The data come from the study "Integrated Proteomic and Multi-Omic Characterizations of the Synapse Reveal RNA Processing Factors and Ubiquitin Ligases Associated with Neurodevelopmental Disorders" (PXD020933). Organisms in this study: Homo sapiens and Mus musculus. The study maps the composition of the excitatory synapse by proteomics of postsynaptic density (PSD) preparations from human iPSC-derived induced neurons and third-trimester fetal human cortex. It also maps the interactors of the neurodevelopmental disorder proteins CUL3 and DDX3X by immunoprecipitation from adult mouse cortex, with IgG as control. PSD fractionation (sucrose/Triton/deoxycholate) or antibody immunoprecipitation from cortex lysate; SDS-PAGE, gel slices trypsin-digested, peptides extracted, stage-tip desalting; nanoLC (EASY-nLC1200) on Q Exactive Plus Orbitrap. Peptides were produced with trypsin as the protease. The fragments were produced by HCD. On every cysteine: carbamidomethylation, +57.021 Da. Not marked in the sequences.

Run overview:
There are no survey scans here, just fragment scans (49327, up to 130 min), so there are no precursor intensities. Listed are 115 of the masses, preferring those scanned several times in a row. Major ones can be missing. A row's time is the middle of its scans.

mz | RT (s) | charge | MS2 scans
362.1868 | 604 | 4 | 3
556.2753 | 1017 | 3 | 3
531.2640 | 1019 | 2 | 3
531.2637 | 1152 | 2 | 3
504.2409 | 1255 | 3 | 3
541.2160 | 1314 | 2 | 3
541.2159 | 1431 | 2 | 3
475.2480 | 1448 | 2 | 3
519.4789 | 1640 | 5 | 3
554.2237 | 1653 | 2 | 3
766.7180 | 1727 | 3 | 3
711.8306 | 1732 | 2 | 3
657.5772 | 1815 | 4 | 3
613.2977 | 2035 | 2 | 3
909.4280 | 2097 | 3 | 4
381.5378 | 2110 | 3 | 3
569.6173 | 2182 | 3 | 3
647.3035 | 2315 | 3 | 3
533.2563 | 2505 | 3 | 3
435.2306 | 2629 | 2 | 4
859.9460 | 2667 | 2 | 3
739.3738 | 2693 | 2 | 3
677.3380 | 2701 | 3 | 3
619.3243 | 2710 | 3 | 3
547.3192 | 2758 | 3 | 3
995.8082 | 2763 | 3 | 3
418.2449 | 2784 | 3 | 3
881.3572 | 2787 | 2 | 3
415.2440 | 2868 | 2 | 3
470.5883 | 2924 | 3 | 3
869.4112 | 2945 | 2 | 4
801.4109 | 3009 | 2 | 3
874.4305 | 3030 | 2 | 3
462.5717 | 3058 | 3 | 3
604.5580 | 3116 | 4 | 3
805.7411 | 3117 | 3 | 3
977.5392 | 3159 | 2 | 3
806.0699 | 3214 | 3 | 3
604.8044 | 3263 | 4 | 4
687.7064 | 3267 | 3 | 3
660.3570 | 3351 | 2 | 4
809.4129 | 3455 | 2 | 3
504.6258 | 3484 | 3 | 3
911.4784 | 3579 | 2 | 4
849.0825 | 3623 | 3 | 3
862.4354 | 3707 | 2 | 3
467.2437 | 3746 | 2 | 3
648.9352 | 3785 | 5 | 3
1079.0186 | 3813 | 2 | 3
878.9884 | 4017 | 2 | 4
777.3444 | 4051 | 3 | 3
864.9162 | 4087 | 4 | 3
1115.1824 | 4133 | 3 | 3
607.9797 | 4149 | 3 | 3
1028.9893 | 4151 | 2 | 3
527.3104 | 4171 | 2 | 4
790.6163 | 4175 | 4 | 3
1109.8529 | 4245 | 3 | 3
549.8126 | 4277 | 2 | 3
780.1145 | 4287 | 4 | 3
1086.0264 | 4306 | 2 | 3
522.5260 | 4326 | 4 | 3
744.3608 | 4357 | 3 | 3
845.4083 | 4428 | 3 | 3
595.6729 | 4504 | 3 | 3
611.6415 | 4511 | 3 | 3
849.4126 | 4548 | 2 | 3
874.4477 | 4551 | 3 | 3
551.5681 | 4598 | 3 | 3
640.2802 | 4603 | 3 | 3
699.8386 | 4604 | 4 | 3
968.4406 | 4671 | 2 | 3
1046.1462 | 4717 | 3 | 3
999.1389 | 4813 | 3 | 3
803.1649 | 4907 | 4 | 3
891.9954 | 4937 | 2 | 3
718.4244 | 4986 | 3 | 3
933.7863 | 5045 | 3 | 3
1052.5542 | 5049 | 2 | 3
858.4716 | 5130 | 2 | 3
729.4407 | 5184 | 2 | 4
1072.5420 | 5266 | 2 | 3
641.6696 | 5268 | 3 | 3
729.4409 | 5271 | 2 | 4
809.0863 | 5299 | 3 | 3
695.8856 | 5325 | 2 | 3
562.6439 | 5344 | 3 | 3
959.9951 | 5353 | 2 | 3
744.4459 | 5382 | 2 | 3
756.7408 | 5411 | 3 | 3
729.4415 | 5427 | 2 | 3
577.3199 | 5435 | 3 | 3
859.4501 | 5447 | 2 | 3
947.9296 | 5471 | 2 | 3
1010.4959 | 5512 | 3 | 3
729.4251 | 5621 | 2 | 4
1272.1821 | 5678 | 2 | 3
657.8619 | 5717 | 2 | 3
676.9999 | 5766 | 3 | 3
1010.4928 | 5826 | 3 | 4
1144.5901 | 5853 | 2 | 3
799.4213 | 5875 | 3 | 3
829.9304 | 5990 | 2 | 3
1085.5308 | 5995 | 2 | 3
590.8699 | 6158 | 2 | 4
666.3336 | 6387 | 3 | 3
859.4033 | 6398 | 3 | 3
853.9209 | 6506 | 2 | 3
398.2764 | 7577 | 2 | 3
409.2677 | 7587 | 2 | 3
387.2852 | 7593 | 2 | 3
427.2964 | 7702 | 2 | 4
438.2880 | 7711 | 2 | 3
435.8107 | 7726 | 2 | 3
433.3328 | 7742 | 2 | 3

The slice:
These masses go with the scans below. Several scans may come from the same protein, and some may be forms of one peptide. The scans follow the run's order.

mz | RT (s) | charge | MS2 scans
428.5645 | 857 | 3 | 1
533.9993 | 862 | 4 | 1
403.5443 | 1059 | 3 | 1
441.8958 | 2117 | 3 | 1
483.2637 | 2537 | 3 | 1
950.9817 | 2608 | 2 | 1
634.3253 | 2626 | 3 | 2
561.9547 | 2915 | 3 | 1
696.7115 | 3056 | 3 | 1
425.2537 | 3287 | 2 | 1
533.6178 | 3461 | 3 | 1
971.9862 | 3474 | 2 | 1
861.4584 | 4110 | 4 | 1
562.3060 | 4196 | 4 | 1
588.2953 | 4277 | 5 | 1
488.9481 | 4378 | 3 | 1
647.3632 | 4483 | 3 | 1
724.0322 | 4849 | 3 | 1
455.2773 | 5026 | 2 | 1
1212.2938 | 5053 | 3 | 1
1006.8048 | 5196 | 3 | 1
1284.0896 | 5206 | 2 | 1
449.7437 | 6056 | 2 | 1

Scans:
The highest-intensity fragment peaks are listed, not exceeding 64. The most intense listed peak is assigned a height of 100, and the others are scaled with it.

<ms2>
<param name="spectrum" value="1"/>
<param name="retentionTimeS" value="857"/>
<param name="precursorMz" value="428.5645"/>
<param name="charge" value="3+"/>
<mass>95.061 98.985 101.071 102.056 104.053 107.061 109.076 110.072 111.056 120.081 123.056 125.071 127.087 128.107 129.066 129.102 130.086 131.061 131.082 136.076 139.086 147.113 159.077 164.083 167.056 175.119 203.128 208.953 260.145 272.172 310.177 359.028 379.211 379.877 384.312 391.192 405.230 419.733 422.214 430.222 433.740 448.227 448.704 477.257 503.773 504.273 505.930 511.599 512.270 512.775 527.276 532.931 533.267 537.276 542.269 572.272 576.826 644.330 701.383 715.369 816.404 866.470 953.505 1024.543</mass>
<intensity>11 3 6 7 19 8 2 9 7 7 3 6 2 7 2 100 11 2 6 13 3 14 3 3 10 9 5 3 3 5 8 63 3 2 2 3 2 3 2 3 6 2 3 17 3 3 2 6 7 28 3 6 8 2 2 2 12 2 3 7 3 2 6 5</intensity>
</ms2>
Top candidate: MKASGTLREYK, 0.99
From: Large ribosomal subunit protein eL20 (RPL18A, Q02543)
Identified fragments: y1 147.113, y2 310.177, y6(2+) 405.230, y7 866.470, y7(2+) 433.740, y8 953.505, y8(2+) 477.257, y9 1024.543, y9(2+) 512.775, y10(2+) 576.826, b2 260.145, y1-H2O 129.102, y1-NH3 130.086, y9-H2O(2+) 503.773, Imm-E 102.056, Imm-M 104.053, Imm-Y 136.076, y9-H2O(2+)+i 504.273

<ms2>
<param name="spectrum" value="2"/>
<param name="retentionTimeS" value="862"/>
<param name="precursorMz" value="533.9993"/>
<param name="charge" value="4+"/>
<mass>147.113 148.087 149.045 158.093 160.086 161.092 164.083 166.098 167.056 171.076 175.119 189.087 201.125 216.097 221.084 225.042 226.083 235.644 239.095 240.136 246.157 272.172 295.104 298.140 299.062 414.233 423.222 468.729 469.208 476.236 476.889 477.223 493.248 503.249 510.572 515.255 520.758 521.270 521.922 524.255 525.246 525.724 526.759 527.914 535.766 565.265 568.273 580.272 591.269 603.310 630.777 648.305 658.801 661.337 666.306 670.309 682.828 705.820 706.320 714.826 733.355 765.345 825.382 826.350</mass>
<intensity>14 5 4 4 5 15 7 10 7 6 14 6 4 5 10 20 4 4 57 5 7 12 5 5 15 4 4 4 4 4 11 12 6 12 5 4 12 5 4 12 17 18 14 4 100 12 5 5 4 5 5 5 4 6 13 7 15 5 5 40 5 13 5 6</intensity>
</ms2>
Top candidate: STTSQVTPAEEKDGHSPM(+15.99)SK, 0.90
From: Microtubule-associated protein 1A (MAP1A, P78559)
Identified fragments: y1 147.113, y5 565.265, y11(2+) 630.777, y12(2+) 666.306, y13(2+) 714.826, y13(3+) 476.889, y14(2+) 765.345, y14(3+) 510.572, b2 189.087, y4-CH4SO 414.233, y13-CH4SO(2+) 682.828, y13-H2O(2+) 705.820, y13-NH3(2+) 706.320, y14-CH4SO(2+) 733.355, b2-H2O 171.076, a2 161.092, internal-PAE 298.140, internal-PAEEKD 670.309, y13(3+)+i 477.223

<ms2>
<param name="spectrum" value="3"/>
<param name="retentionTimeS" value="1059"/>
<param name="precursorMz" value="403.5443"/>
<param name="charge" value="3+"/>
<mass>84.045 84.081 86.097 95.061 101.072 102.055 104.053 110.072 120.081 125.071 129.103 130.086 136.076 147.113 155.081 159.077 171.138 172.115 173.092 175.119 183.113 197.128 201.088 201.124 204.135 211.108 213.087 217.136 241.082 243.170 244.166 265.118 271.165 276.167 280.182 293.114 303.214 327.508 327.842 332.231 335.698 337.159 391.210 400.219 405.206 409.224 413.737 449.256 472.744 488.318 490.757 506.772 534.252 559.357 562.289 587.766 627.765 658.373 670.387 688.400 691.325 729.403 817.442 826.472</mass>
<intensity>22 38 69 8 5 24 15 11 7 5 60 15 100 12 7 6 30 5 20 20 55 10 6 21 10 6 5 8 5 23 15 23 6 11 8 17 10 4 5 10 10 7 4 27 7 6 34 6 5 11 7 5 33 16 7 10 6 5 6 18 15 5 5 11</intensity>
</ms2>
Top candidate: EVYEEAGVKGK, 0.99
From: Diphosphoinositol polyphosphate phosphohydrolase 2 (NUDT4, Q9NZJ9) (or a close relative)
Identified fragments: y1 147.113, y2 204.135, y3 332.231, y5 488.318, y6 559.357, y6(2+) 280.182, y7 688.400, y8 817.442, y8(2+) 409.224, y9(2+) 490.757, y9(3+) 327.508, y1-H2O 129.103, y1-NH3 130.086, y7-H2O 670.387, y7-H2O(2+) 335.698, y8-H2O(2+) 400.219, b2-H2O 211.108, a1 102.055, a2 201.124, Imm-E-H2O 84.045, Imm-K-NH3 84.081, Imm-Y 136.076, y9(3+)+i 327.842

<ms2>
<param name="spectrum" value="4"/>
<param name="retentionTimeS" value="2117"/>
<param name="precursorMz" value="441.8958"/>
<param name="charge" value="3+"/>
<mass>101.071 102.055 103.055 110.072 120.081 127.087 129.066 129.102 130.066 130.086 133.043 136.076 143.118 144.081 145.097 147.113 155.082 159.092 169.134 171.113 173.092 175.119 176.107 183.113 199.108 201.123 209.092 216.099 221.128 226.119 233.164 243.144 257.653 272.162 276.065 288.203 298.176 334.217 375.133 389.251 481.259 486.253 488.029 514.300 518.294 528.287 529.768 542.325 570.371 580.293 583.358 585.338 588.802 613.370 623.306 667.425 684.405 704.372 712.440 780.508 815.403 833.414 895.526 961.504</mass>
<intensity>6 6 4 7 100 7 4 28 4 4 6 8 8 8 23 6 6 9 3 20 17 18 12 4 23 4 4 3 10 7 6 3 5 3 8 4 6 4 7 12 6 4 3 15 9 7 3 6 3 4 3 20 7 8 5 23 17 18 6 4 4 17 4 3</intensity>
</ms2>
Top candidate: FTNKEWETIR, 0.99
From: L-aminoadipate-semialdehyde dehydrogenase-phosphopantetheinyl transferase (AASDHPPT, Q9NRN7)
Identified fragments: y1 175.119, y2 288.203, y3 389.251, y4 518.294, y5 704.372, y6 833.414, y7 961.504, y7(2+) 481.259, y9(2+) 588.802, y6-H2O 815.403, y8-NH3(2+) 529.768, y9-NH3(2+) 580.293, a2 221.128, Imm-E 102.055, Imm-F 120.081, Imm-W 159.092

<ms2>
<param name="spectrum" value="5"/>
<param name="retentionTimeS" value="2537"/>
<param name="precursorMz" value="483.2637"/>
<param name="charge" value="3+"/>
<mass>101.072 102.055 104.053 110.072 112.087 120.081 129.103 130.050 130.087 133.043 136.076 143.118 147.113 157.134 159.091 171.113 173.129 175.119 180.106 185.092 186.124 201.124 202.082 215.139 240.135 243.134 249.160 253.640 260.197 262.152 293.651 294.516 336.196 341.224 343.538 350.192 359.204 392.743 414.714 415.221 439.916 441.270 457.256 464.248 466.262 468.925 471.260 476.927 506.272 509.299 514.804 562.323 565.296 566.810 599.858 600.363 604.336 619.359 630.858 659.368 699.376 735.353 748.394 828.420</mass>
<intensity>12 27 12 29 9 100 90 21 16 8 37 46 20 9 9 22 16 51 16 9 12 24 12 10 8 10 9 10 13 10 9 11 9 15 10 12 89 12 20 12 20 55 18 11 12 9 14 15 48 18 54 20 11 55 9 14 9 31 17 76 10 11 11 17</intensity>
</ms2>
Top candidate: IGEERATAISLMR with an M+1 precursor, 0.25; alternatively something else, 0.75
From: Transcription elongation factor SPT5 (SUPT5H, O00267), if the peptide is right
Identified fragments: y1 175.119, y4 506.272, y4(2+) 253.640, y5 619.359, b2 171.113, b8 828.420, b8(2+) 414.714, b9(2+) 471.260, a2 143.118, p-H2O(3+) 476.927, Imm-E 102.055, Imm-M 104.053, Imm-R-NH3 112.087

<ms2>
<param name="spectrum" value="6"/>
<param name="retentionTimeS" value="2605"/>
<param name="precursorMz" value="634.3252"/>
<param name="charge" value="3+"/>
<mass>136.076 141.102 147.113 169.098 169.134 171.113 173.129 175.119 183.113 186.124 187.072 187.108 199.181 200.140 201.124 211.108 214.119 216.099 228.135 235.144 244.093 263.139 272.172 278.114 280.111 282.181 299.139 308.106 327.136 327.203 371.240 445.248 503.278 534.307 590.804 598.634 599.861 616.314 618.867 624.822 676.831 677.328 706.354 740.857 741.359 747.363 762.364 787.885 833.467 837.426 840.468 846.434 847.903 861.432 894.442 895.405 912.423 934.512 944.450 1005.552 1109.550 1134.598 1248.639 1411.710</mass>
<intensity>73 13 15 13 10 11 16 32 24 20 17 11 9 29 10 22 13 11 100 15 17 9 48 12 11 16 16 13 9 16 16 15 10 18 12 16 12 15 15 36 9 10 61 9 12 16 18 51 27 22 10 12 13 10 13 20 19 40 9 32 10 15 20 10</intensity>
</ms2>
Top candidate: INVYYNEATGNKYVPR, 0.99
From: Tubulin beta-2B chain (TUBB2B, Q9BVA1)
Identified fragments: y1 175.119, y2 272.172, y3 371.240, y3(2+) 186.124, y4 534.307, y7 833.467, y8 934.512, y9 1005.552, y9(2+) 503.278, y10 1134.598, y11 1248.639, y11(2+) 624.822, y12 1411.710, y12(2+) 706.354, y13(2+) 787.885, y14(2+) 837.426, y15(2+) 894.442, b2 228.135, b3 327.203, y11-NH3(2+) 616.314, b2-NH3 211.108, a2 200.140, internal-NV 214.119, internal-NE-CO 216.099, internal-VY-CO 235.144, internal-NE 244.093, internal-VY 263.139, internal-YN 278.114, internal-YY-CO 299.139, internal-YY 327.136, Imm-Y 136.076

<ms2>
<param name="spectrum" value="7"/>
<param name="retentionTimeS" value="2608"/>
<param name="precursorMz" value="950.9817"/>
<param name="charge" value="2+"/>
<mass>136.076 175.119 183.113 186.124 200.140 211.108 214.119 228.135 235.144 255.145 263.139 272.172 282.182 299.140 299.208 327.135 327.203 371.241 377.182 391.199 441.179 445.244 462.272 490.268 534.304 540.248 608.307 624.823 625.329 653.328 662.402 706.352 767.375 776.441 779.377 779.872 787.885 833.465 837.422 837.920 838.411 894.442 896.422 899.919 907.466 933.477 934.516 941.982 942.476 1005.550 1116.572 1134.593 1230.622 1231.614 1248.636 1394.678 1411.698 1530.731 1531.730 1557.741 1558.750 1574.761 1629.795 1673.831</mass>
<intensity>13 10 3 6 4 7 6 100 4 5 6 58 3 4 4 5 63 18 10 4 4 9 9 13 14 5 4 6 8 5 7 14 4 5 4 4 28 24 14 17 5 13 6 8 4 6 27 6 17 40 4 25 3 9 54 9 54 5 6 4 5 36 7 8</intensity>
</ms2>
Same neutral mass as scan 6, in a different charge state and at about the same time. The peaks in common include that scan's y10, y11, y11(2+), y12, y12(2+), y13(2+), y14(2+) and y15(2+).
Top candidate: INVYYNEATGNKYVPR, 0.99
From: Tubulin beta-2B chain (TUBB2B, Q9BVA1)
Identified fragments: y1 175.119, y2 272.172, y3 371.241, y4 534.304, y5 662.402, y6 776.441, y7 833.465, y8 934.516, y9 1005.550, y10 1134.593, y11 1248.636, y11(2+) 624.823, y12 1411.698, y12(2+) 706.352, y13 1574.761, y13(2+) 787.885, y14 1673.831, y14(2+) 837.422, y15(2+) 894.442, b2 228.135, b3 327.203, b4 490.268, b5 653.328, b6 767.375, b7 896.422, b13 1530.731, b14 1629.795, y2-NH3 255.145, y11-H2O 1230.622, y11-NH3 1231.614, y12-NH3 1394.678, y13-NH3 1557.741, y13-NH3(2+) 779.377, b2-NH3 211.108, a2 200.140, a3 299.208, a4 462.272, p-H2O(2+) 941.982, p-NH3(2+) 942.476, internal-NV-CO 186.124, internal-NV 214.119, internal-VY-CO 235.144, internal-VY 263.139, internal-YY-CO 299.140, internal-YY 327.135, internal-NVY 377.182, internal-YYN 441.179, internal-NVYY 540.248, Imm-Y 136.076, y11(2+)+i 625.329, y13-NH3(2+)+i 779.872, y14(2+)+i 837.920, b13+i 1531.730, y13-NH3+i 1558.750

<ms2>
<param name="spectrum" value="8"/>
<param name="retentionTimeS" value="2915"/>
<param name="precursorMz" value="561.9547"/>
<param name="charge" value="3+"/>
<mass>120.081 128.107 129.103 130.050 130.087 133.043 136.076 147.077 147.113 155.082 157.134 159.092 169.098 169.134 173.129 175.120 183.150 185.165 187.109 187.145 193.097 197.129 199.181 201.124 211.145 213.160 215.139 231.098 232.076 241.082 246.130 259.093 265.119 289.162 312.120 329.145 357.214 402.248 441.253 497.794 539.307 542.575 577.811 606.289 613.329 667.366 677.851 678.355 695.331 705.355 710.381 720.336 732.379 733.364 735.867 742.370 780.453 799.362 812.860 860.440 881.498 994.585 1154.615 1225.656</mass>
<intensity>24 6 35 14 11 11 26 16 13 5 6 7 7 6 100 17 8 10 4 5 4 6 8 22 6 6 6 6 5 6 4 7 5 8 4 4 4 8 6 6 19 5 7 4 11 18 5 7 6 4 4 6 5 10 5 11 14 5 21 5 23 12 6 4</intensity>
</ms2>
Top candidate: SIEEACLTLQHLNR, 0.99
From: Microtubule-associated protein 1A (MAP1A, P78559)
Identified fragments: y1 175.120, y2 289.162, y3 402.248, y4 539.307, y5 667.366, y6 780.453, y7 881.498, y7(2+) 441.253, y8 994.585, y8(2+) 497.794, y9 1154.615, y9(2+) 577.811, y10 1225.656, y10(2+) 613.329, y11(2+) 677.851, y12(2+) 742.370, b2 201.124, y12-H2O(2+) 733.364, a2 173.129, internal-LT-CO 187.145, internal-LT-H2O 197.129, internal-LT 215.139, internal-EE-CO 231.098, internal-AC 232.076, internal-EE-H2O 241.082, internal-EE 259.093, Imm-C(cam) 133.043, y11(2+)+i 678.355

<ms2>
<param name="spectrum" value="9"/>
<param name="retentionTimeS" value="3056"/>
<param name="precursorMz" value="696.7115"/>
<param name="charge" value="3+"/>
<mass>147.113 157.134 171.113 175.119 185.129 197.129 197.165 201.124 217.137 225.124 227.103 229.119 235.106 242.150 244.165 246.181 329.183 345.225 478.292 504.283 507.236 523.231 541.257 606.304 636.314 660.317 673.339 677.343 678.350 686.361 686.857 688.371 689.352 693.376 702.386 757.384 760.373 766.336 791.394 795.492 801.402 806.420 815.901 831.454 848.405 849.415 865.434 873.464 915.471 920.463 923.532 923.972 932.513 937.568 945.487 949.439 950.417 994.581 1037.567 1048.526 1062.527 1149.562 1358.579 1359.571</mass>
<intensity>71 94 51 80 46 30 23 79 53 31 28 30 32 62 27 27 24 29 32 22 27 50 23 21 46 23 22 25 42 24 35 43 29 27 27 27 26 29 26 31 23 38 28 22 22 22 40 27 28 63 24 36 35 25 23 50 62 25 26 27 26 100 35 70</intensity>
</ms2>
Top candidate: KIYAVEASTMAQHAEVLVK, 0.90
From: Histone-arginine methyltransferase CARM1 (CARM1, Q86X55)
Identified fragments: y1 147.113, y2 246.181, y8 923.532, y14(2+) 757.384, y17(2+) 923.972, b15(2+) 815.901, b16(2+) 865.434

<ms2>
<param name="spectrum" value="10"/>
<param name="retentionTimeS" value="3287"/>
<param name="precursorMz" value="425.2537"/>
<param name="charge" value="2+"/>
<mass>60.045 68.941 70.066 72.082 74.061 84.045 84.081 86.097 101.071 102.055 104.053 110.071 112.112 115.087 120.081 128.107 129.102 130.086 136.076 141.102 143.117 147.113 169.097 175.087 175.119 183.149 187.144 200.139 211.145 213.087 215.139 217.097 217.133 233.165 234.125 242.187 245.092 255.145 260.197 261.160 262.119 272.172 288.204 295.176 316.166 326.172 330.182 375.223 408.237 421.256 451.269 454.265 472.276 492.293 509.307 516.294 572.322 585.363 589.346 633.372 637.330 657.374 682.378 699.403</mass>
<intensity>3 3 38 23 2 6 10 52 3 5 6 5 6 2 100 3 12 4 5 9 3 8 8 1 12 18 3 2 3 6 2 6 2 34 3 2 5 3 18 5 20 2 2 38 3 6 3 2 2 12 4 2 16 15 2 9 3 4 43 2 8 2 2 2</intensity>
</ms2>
Top candidate: none found

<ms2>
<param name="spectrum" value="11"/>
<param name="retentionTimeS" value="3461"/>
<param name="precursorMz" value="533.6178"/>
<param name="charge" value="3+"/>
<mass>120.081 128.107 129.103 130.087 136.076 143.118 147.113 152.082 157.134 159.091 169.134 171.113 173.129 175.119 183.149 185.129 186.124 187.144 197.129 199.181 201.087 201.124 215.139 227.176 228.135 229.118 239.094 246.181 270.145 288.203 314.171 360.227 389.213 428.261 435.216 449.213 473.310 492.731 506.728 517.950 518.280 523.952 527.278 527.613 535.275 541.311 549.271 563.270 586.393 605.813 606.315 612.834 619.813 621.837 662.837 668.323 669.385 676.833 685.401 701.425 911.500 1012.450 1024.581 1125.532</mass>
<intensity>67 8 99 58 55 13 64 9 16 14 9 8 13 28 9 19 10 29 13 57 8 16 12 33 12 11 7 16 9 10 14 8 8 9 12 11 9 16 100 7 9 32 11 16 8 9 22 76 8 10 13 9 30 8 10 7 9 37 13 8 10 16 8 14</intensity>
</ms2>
Top candidate: no confident match

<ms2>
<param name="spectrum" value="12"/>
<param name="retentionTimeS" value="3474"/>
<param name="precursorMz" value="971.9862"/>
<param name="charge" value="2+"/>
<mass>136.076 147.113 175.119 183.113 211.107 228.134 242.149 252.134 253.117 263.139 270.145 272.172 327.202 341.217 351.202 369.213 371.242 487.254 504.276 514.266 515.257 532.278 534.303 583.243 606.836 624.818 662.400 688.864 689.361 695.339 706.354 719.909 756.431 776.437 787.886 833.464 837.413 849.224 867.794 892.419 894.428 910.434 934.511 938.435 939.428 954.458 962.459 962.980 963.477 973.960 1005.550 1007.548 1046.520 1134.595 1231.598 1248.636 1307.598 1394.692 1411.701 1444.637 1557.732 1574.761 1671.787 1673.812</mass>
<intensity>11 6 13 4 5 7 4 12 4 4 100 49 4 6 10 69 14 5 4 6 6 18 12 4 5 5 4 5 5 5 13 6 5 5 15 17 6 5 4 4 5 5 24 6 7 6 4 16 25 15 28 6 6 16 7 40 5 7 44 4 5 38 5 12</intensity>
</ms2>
Relative to scan 6, this peptide measures about 42.00 Da heavier. The peaks in common include that scan's y9, y10, y11, y11(2+), y12, y12(2+), y13(2+) and y14(2+). Moved by the same mass: that scan's b2 to 270.145, b3 to 369.213.
Top candidate: (+42.01)-INVYYNEATGNKYVPR, 0.80; alternatively something else, 0.20
From: Tubulin beta-2B chain (TUBB2B, Q9BVA1), if the peptide is right
Identified fragments: y1 175.119, y2 272.172, y3 371.242, y4 534.303, y5 662.400, y6 776.437, y7 833.464, y8 934.511, y9 1005.550, y10 1134.595, y11 1248.636, y11(2+) 624.818, y12 1411.701, y12(2+) 706.354, y13 1574.761, y13(2+) 787.886, y14 1673.812, y14(2+) 837.413, b2 270.145, b3 369.213, b4 532.278, b5 695.339, b7 938.435, b14 1671.787, y11-NH3 1231.598, y13-NH3 1557.732, b2-H2O 252.134, b2-NH3 253.117, b3-H2O 351.202, b4-H2O 514.266, b4-NH3 515.257, a2 242.149, a3 341.217, a7 910.434, p-H2O(2+) 962.980, p-NH3(2+) 963.477, internal-VY 263.139, Imm-Y 136.076

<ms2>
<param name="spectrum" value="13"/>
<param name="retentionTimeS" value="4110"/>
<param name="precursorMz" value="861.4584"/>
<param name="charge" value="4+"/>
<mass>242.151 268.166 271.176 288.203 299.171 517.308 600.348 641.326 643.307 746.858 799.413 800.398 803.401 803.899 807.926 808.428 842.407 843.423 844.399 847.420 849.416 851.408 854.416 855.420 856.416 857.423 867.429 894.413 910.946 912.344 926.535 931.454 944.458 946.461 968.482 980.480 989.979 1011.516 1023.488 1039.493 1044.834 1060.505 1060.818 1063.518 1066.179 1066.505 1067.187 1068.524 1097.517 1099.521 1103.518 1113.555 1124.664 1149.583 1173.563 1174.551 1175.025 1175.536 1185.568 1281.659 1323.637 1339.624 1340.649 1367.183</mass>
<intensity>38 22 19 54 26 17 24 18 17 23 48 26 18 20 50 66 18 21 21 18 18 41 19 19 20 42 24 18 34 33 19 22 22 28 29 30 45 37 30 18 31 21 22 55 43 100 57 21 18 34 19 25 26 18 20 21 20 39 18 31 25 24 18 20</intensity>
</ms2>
Top candidate: GGALLAVKPLGPTAAFSASQIPSEREEAQYDLR, 0.90
From: Phosphatidylinositol 4-phosphate 5-kinase type-1 gamma (PIP5K1C, O60331)
Identified fragments: y2 288.203, y8 1023.488, y12(2+) 746.858, y13(2+) 803.401, y14(2+) 867.429, y15(2+) 910.946, y16(2+) 946.461, y17(2+) 989.979, y18(2+) 1063.518, y25(2+) 1367.183, b4 299.171, y2-NH3 271.176, internal-GAL 242.151, internal-PLG 268.166, y13(2+)+i 803.899

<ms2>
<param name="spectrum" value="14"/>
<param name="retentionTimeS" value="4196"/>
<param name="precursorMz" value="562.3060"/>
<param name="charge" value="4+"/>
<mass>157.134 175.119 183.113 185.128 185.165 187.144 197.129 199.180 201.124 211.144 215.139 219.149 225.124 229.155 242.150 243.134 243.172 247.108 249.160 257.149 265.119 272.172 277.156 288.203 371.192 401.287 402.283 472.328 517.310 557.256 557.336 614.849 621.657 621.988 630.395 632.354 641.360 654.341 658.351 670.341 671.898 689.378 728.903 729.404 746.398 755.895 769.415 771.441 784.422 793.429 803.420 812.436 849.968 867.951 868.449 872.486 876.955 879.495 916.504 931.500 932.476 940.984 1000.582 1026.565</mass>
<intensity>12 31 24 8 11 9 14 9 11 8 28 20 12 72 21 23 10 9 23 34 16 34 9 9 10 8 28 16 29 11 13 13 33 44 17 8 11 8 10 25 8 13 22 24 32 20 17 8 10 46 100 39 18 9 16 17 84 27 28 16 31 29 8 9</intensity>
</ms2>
Top candidate: AALEYLEDIDLKTLEKEPR, 0.99
From: Peroxiredoxin-like 2A (PRXL2A, Q9BRX8)
Identified fragments: y1 175.119, y2 272.172, y5 658.351, y6 771.441, y7 872.486, y8 1000.582, y9(2+) 557.336, y10(2+) 614.849, y12(2+) 728.903, y13(2+) 793.429, y14(2+) 849.968, y15(2+) 931.500, y13-H2O(2+) 784.422, y12(2+)+i 729.404

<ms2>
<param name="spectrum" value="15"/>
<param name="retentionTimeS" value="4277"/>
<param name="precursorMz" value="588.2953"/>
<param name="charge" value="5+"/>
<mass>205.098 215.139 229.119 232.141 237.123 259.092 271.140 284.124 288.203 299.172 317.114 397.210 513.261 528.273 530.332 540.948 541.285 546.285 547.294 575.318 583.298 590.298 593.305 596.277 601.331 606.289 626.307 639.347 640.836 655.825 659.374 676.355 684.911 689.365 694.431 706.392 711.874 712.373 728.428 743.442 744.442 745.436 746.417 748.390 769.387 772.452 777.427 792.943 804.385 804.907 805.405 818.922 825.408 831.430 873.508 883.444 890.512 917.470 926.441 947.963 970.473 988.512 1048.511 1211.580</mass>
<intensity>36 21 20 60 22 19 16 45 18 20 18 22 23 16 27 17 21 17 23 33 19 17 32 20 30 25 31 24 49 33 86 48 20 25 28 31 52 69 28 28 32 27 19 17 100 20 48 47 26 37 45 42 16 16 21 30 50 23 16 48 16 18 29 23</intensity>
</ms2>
Top candidate: GFGFVTYATVEEVDAAMNARPHKVDGR, 0.90
From: Heterogeneous nuclear ribonucleoprotein A1 (HNRNPA1, P09651) (or a close relative)
Identified fragments: y2 232.141, y10(2+) 575.318, y11(2+) 640.836, y12(2+) 676.355, y13(2+) 711.874, y14(2+) 769.387, y14(3+) 513.261, y15(2+) 818.922, y15(3+) 546.285, y16(2+) 883.444, y17(2+) 947.963, b2 205.098, b9-H2O 926.441, y13(2+)+i 712.373

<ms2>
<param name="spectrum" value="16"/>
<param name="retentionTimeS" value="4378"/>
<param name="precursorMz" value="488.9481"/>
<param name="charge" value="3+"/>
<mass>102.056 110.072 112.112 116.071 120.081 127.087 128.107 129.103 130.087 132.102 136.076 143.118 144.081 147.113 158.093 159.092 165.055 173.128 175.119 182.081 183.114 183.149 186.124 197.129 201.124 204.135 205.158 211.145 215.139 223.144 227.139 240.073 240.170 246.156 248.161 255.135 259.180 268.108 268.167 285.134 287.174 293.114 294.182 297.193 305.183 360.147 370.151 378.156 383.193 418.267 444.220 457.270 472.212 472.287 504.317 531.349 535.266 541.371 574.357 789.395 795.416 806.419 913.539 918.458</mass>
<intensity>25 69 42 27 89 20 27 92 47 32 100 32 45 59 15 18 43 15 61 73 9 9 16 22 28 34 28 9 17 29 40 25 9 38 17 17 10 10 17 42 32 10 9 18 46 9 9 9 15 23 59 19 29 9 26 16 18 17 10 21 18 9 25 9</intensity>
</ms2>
Top candidate: TSQVRFSQILASK, 0.80; alternatively something else, 0.20
From: Uncharacterized protein (Gm10652, Q3U167, Mus musculus), if the peptide is right
Identified fragments: y1 147.113, y3 305.183, y4 418.267, y5 531.349, b7 806.419, y1-H2O 129.103, y1-NH3 130.087, y3-H2O 287.174, y4-NH3(2+) 201.124, b7-NH3 789.395, Imm-F 120.081

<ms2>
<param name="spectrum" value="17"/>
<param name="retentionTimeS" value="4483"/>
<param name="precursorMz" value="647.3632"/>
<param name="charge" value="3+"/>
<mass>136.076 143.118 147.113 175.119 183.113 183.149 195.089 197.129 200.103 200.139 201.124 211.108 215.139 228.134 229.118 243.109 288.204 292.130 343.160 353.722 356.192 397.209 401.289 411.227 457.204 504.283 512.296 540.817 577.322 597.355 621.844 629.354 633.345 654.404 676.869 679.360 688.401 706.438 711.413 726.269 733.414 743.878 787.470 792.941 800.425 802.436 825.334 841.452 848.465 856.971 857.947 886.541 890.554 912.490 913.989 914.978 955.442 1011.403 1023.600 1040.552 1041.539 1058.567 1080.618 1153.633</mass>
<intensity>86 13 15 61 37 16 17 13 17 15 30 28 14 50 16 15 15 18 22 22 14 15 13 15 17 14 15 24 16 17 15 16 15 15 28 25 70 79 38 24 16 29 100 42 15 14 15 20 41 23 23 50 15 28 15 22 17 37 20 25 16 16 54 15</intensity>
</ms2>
Top candidate: LNQYDLLGHVVGTEIIR, 0.99
From: Gamma-aminobutyric acid receptor subunit alpha-3 (GABRA3, P34903)
Identified fragments: y1 175.119, y2 288.204, y3 401.289, y6 688.401, y7 787.470, y8 886.541, y9 1023.600, y9(2+) 512.296, y10 1080.618, y10(2+) 540.817, y11(2+) 597.355, y13(2+) 711.413, y14(2+) 792.941, y15(2+) 856.971, y16(2+) 913.989, b2 228.134, b3 356.192, y15-NH3(2+) 848.465, b2-NH3 211.108, a2 200.139, internal-GH 195.089, internal-DL-CO 201.124, internal-DL 229.118, internal-NQ 243.109, internal-QY 292.130, Imm-Y 136.076
Probable co-eluting peptide: SNHEEEVADLLAQIQASHITVER [z=4] - b6 726.269, b7 825.334, y7 841.452, y8 912.490, b9 1011.403, y9 1040.552, y10 1153.633

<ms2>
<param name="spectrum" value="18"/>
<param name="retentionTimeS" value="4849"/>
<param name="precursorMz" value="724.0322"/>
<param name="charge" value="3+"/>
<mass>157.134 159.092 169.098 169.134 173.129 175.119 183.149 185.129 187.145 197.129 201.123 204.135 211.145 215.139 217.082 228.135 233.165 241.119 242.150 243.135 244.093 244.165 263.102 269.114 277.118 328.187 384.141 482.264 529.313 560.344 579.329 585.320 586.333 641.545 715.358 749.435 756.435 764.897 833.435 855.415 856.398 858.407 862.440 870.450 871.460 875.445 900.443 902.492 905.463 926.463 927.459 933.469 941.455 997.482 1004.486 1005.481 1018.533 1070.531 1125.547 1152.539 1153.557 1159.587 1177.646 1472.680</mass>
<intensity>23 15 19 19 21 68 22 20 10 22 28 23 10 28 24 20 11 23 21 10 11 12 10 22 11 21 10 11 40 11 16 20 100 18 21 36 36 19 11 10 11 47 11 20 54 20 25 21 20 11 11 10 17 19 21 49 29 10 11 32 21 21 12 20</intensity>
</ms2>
Top candidate: RPVFNEDFFFDGLGPASVR, 0.90
From: C2 calcium-dependent domain-containing protein 4C (C2CD4C, Q8TF44)
Identified fragments: y1 175.119, y5 529.313, y6 586.333, y8 756.435, y9 871.460, y10 1018.533, b7 858.407, b8 1005.481, b9 1152.539, internal-GLG 228.135

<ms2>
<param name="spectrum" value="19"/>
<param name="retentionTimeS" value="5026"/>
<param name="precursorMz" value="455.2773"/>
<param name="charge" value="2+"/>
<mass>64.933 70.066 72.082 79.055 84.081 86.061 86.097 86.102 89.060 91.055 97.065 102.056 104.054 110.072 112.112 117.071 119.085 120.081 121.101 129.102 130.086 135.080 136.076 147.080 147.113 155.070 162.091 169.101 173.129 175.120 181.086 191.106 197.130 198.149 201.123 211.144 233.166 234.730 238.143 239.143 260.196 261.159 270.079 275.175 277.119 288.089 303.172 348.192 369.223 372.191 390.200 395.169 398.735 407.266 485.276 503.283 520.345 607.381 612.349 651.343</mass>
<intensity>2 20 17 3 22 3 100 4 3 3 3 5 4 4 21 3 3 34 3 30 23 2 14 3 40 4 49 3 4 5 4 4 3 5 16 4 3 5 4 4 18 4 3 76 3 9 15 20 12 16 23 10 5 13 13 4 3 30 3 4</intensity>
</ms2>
Top candidate: EFIIFLK, 0.95
From: UPF0538 protein C2orf76 homolog (Q9CRW3, Mus musculus)
Identified fragments: y1 147.113, y2 260.196, y3 407.266, y4 520.345, b2 277.119, b3 390.200, b4 503.283, y1-H2O 129.102, y1-NH3 130.086, b3-H2O 372.191, b4-H2O 485.276, a1 102.056, Imm-K-NH3 84.081, Imm-L/I 86.097, Imm-F 120.081

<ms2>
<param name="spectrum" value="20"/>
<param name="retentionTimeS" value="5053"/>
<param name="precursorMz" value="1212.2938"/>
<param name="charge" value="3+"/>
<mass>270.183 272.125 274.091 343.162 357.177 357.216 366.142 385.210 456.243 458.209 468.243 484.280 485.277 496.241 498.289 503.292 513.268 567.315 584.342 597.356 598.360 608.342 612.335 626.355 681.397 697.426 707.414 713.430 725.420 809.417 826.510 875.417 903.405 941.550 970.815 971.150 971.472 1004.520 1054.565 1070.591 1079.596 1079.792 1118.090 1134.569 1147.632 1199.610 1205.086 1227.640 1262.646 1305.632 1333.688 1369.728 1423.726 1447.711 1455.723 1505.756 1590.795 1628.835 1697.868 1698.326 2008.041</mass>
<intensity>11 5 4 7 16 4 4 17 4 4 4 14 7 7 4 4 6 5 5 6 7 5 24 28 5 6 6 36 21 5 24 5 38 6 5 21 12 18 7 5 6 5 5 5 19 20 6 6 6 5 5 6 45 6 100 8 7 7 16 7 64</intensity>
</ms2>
Top candidate: IQDVGLVPM(+15.99)GGVMSGAVPAAAAQEAVEEDIPIAKER, 0.70; alternatively IQDVGLVPMGGVM(+15.99)SGAVPAAAAQEAVEEDIPIAKER, 0.20
From: Large ribosomal subunit protein bL12m (MRPL12, P52815)
Identified fragments for the first candidate: y4 503.292, y6 713.430, y6(2+) 357.216, y7 826.510, y8 941.550, y9 1070.591, y10 1199.610, y12 1369.728, y15 1697.868, y19 2008.041, y19(2+) 1004.520, y22(2+) 1118.090, y27(2+) 1333.688, y29(2+) 1455.723, b3 357.177, b4 456.243, b5 513.268, b6 626.355, b7 725.420, y4-H2O 485.277, y5-H2O 598.360, y29-CH4SO(2+) 1423.726, b5-NH3 496.241, b6-H2O 608.342, b7-H2O 707.414, a7 697.426, internal-VGL 270.183, internal-DVG 272.125, internal-QDV 343.162, internal-DVGL 385.210, internal-PM(+15.99)GGV 458.209

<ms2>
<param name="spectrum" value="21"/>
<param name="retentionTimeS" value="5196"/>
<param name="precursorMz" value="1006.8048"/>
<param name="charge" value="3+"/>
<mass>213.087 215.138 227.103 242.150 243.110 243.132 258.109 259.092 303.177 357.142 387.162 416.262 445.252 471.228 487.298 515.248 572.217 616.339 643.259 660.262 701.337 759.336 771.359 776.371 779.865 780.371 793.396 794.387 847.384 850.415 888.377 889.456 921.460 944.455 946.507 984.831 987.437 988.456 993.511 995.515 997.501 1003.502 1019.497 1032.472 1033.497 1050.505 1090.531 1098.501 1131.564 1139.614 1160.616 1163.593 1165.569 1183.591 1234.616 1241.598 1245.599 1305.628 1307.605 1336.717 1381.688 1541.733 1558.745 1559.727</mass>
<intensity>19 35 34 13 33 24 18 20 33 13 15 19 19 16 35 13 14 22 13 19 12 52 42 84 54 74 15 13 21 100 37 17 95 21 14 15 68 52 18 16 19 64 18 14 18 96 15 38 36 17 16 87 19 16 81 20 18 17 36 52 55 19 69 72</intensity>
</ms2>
Top candidate: SGEWEAVEVLTEEPDTNQNLCEALQR with an M+1 precursor, 0.99
From: Glucose-fructose oxidoreductase domain-containing protein 2 (GFOD2, Q3B7J2)
Identified fragments: y2 303.177, y3 416.262, y4 487.298, y5 616.339, y6 776.371, y7 889.456, y8 1003.502, y9 1131.564, y10 1245.599, y13 1558.745, y13(2+) 779.865, b6 660.262, b7 759.336, b8 888.377, b9 987.437, y13-NH3(2+) 771.359, y13(2+)+i 780.371

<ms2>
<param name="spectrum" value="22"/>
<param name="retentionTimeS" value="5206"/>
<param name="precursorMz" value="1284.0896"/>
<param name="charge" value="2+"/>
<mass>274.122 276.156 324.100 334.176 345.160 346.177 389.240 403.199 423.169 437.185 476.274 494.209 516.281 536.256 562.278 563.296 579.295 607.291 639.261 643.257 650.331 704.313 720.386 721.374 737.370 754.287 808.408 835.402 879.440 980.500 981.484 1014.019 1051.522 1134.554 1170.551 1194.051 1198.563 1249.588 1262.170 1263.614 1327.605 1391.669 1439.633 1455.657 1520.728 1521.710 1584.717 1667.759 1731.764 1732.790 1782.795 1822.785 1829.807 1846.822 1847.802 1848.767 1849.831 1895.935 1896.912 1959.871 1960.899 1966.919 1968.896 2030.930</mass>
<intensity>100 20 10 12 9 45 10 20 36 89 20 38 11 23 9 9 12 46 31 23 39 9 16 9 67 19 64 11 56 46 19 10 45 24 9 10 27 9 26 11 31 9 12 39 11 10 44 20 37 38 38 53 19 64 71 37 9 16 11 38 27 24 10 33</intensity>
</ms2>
Top candidate: none found
Part of the spectrum fits: LCYVALDFEQEM(+15.99)ATAASSSSLEK [z=2] - b2 274.122, y2 276.156, y3 389.240, b3 437.185, y4 476.274, b4 536.256, b5 607.291, y6 650.331, y7 737.370, y8 808.408, b7 835.402, y9 879.440, y11 1051.522, y12 1198.563, y13 1327.605, y14 1455.657, y16 1731.764, b16 1829.807, y19 2030.930

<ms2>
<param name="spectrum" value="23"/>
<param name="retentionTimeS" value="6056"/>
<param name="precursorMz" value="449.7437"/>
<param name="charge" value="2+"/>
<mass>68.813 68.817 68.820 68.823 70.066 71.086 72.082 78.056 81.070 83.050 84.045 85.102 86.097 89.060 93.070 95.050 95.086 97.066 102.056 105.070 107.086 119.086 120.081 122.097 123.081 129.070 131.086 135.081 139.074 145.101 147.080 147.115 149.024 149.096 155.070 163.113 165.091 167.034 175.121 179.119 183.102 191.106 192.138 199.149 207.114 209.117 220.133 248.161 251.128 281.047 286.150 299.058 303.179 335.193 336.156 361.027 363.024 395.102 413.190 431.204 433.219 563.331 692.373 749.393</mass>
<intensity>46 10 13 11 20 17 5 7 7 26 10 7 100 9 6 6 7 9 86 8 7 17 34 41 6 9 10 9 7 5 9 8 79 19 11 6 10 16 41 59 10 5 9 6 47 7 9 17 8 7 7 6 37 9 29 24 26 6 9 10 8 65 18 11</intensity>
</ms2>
Top candidate: unidentified

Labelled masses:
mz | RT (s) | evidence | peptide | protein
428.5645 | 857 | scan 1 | MKASGTLREYK | RPL18A
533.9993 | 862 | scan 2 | STTSQVTPAEEKDGHSPM(+15.99)SK | MAP1A
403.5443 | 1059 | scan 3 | EVYEEAGVKGK | NUDT4 (or a close relative)
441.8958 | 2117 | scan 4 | FTNKEWETIR | AASDHPPT
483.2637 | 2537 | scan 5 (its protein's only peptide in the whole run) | IGEERATAISLMR with an M+1 precursor (only a guess) | SUPT5H, if the peptide is right (rests on one peptide)
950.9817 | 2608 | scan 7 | INVYYNEATGNKYVPR | TUBB2B
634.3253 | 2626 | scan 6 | INVYYNEATGNKYVPR | TUBB2B
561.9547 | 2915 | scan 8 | SIEEACLTLQHLNR | MAP1A
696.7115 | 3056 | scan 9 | KIYAVEASTMAQHAEVLVK | CARM1
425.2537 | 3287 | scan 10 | no label | -
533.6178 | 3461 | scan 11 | no label | -
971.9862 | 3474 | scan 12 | (+42.01)-INVYYNEATGNKYVPR (uncertain) | TUBB2B, if the peptide is right
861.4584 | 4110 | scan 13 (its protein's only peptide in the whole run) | GGALLAVKPLGPTAAFSASQIPSEREEAQYDLR | PIP5K1C (rests on one peptide)
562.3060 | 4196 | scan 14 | AALEYLEDIDLKTLEKEPR | PRXL2A
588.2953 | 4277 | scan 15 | GFGFVTYATVEEVDAAMNARPHKVDGR | HNRNPA1 (or a close relative)
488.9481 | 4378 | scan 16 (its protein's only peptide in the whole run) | TSQVRFSQILASK (uncertain) | Uncharacterized protein (Q3U167), if the peptide is right (rests on one peptide)
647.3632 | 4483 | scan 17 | LNQYDLLGHVVGTEIIR | GABRA3
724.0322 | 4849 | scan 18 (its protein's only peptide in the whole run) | RPVFNEDFFFDGLGPASVR | C2CD4C (rests on one peptide)
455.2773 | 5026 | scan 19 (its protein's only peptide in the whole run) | EFIIFLK | UPF0538 protein C2orf76 homolog (Q9CRW3) (rests on one peptide)
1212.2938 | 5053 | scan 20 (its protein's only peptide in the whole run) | IQDVGLVPM(+15.99)GGVMSGAVPAAAAQEAVEEDIPIAKER (site uncertain) | MRPL12 (rests on one peptide)
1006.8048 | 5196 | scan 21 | SGEWEAVEVLTEEPDTNQNLCEALQR with an M+1 precursor | GFOD2
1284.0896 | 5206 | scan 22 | no label | -
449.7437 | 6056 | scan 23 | no label | -

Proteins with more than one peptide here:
- Scans 2 and 8: 2 peptides of Microtubule-associated protein 1A (MAP1A, P78559). These scans cover residues 155-168 and 2649-2668 of its 2803 residues.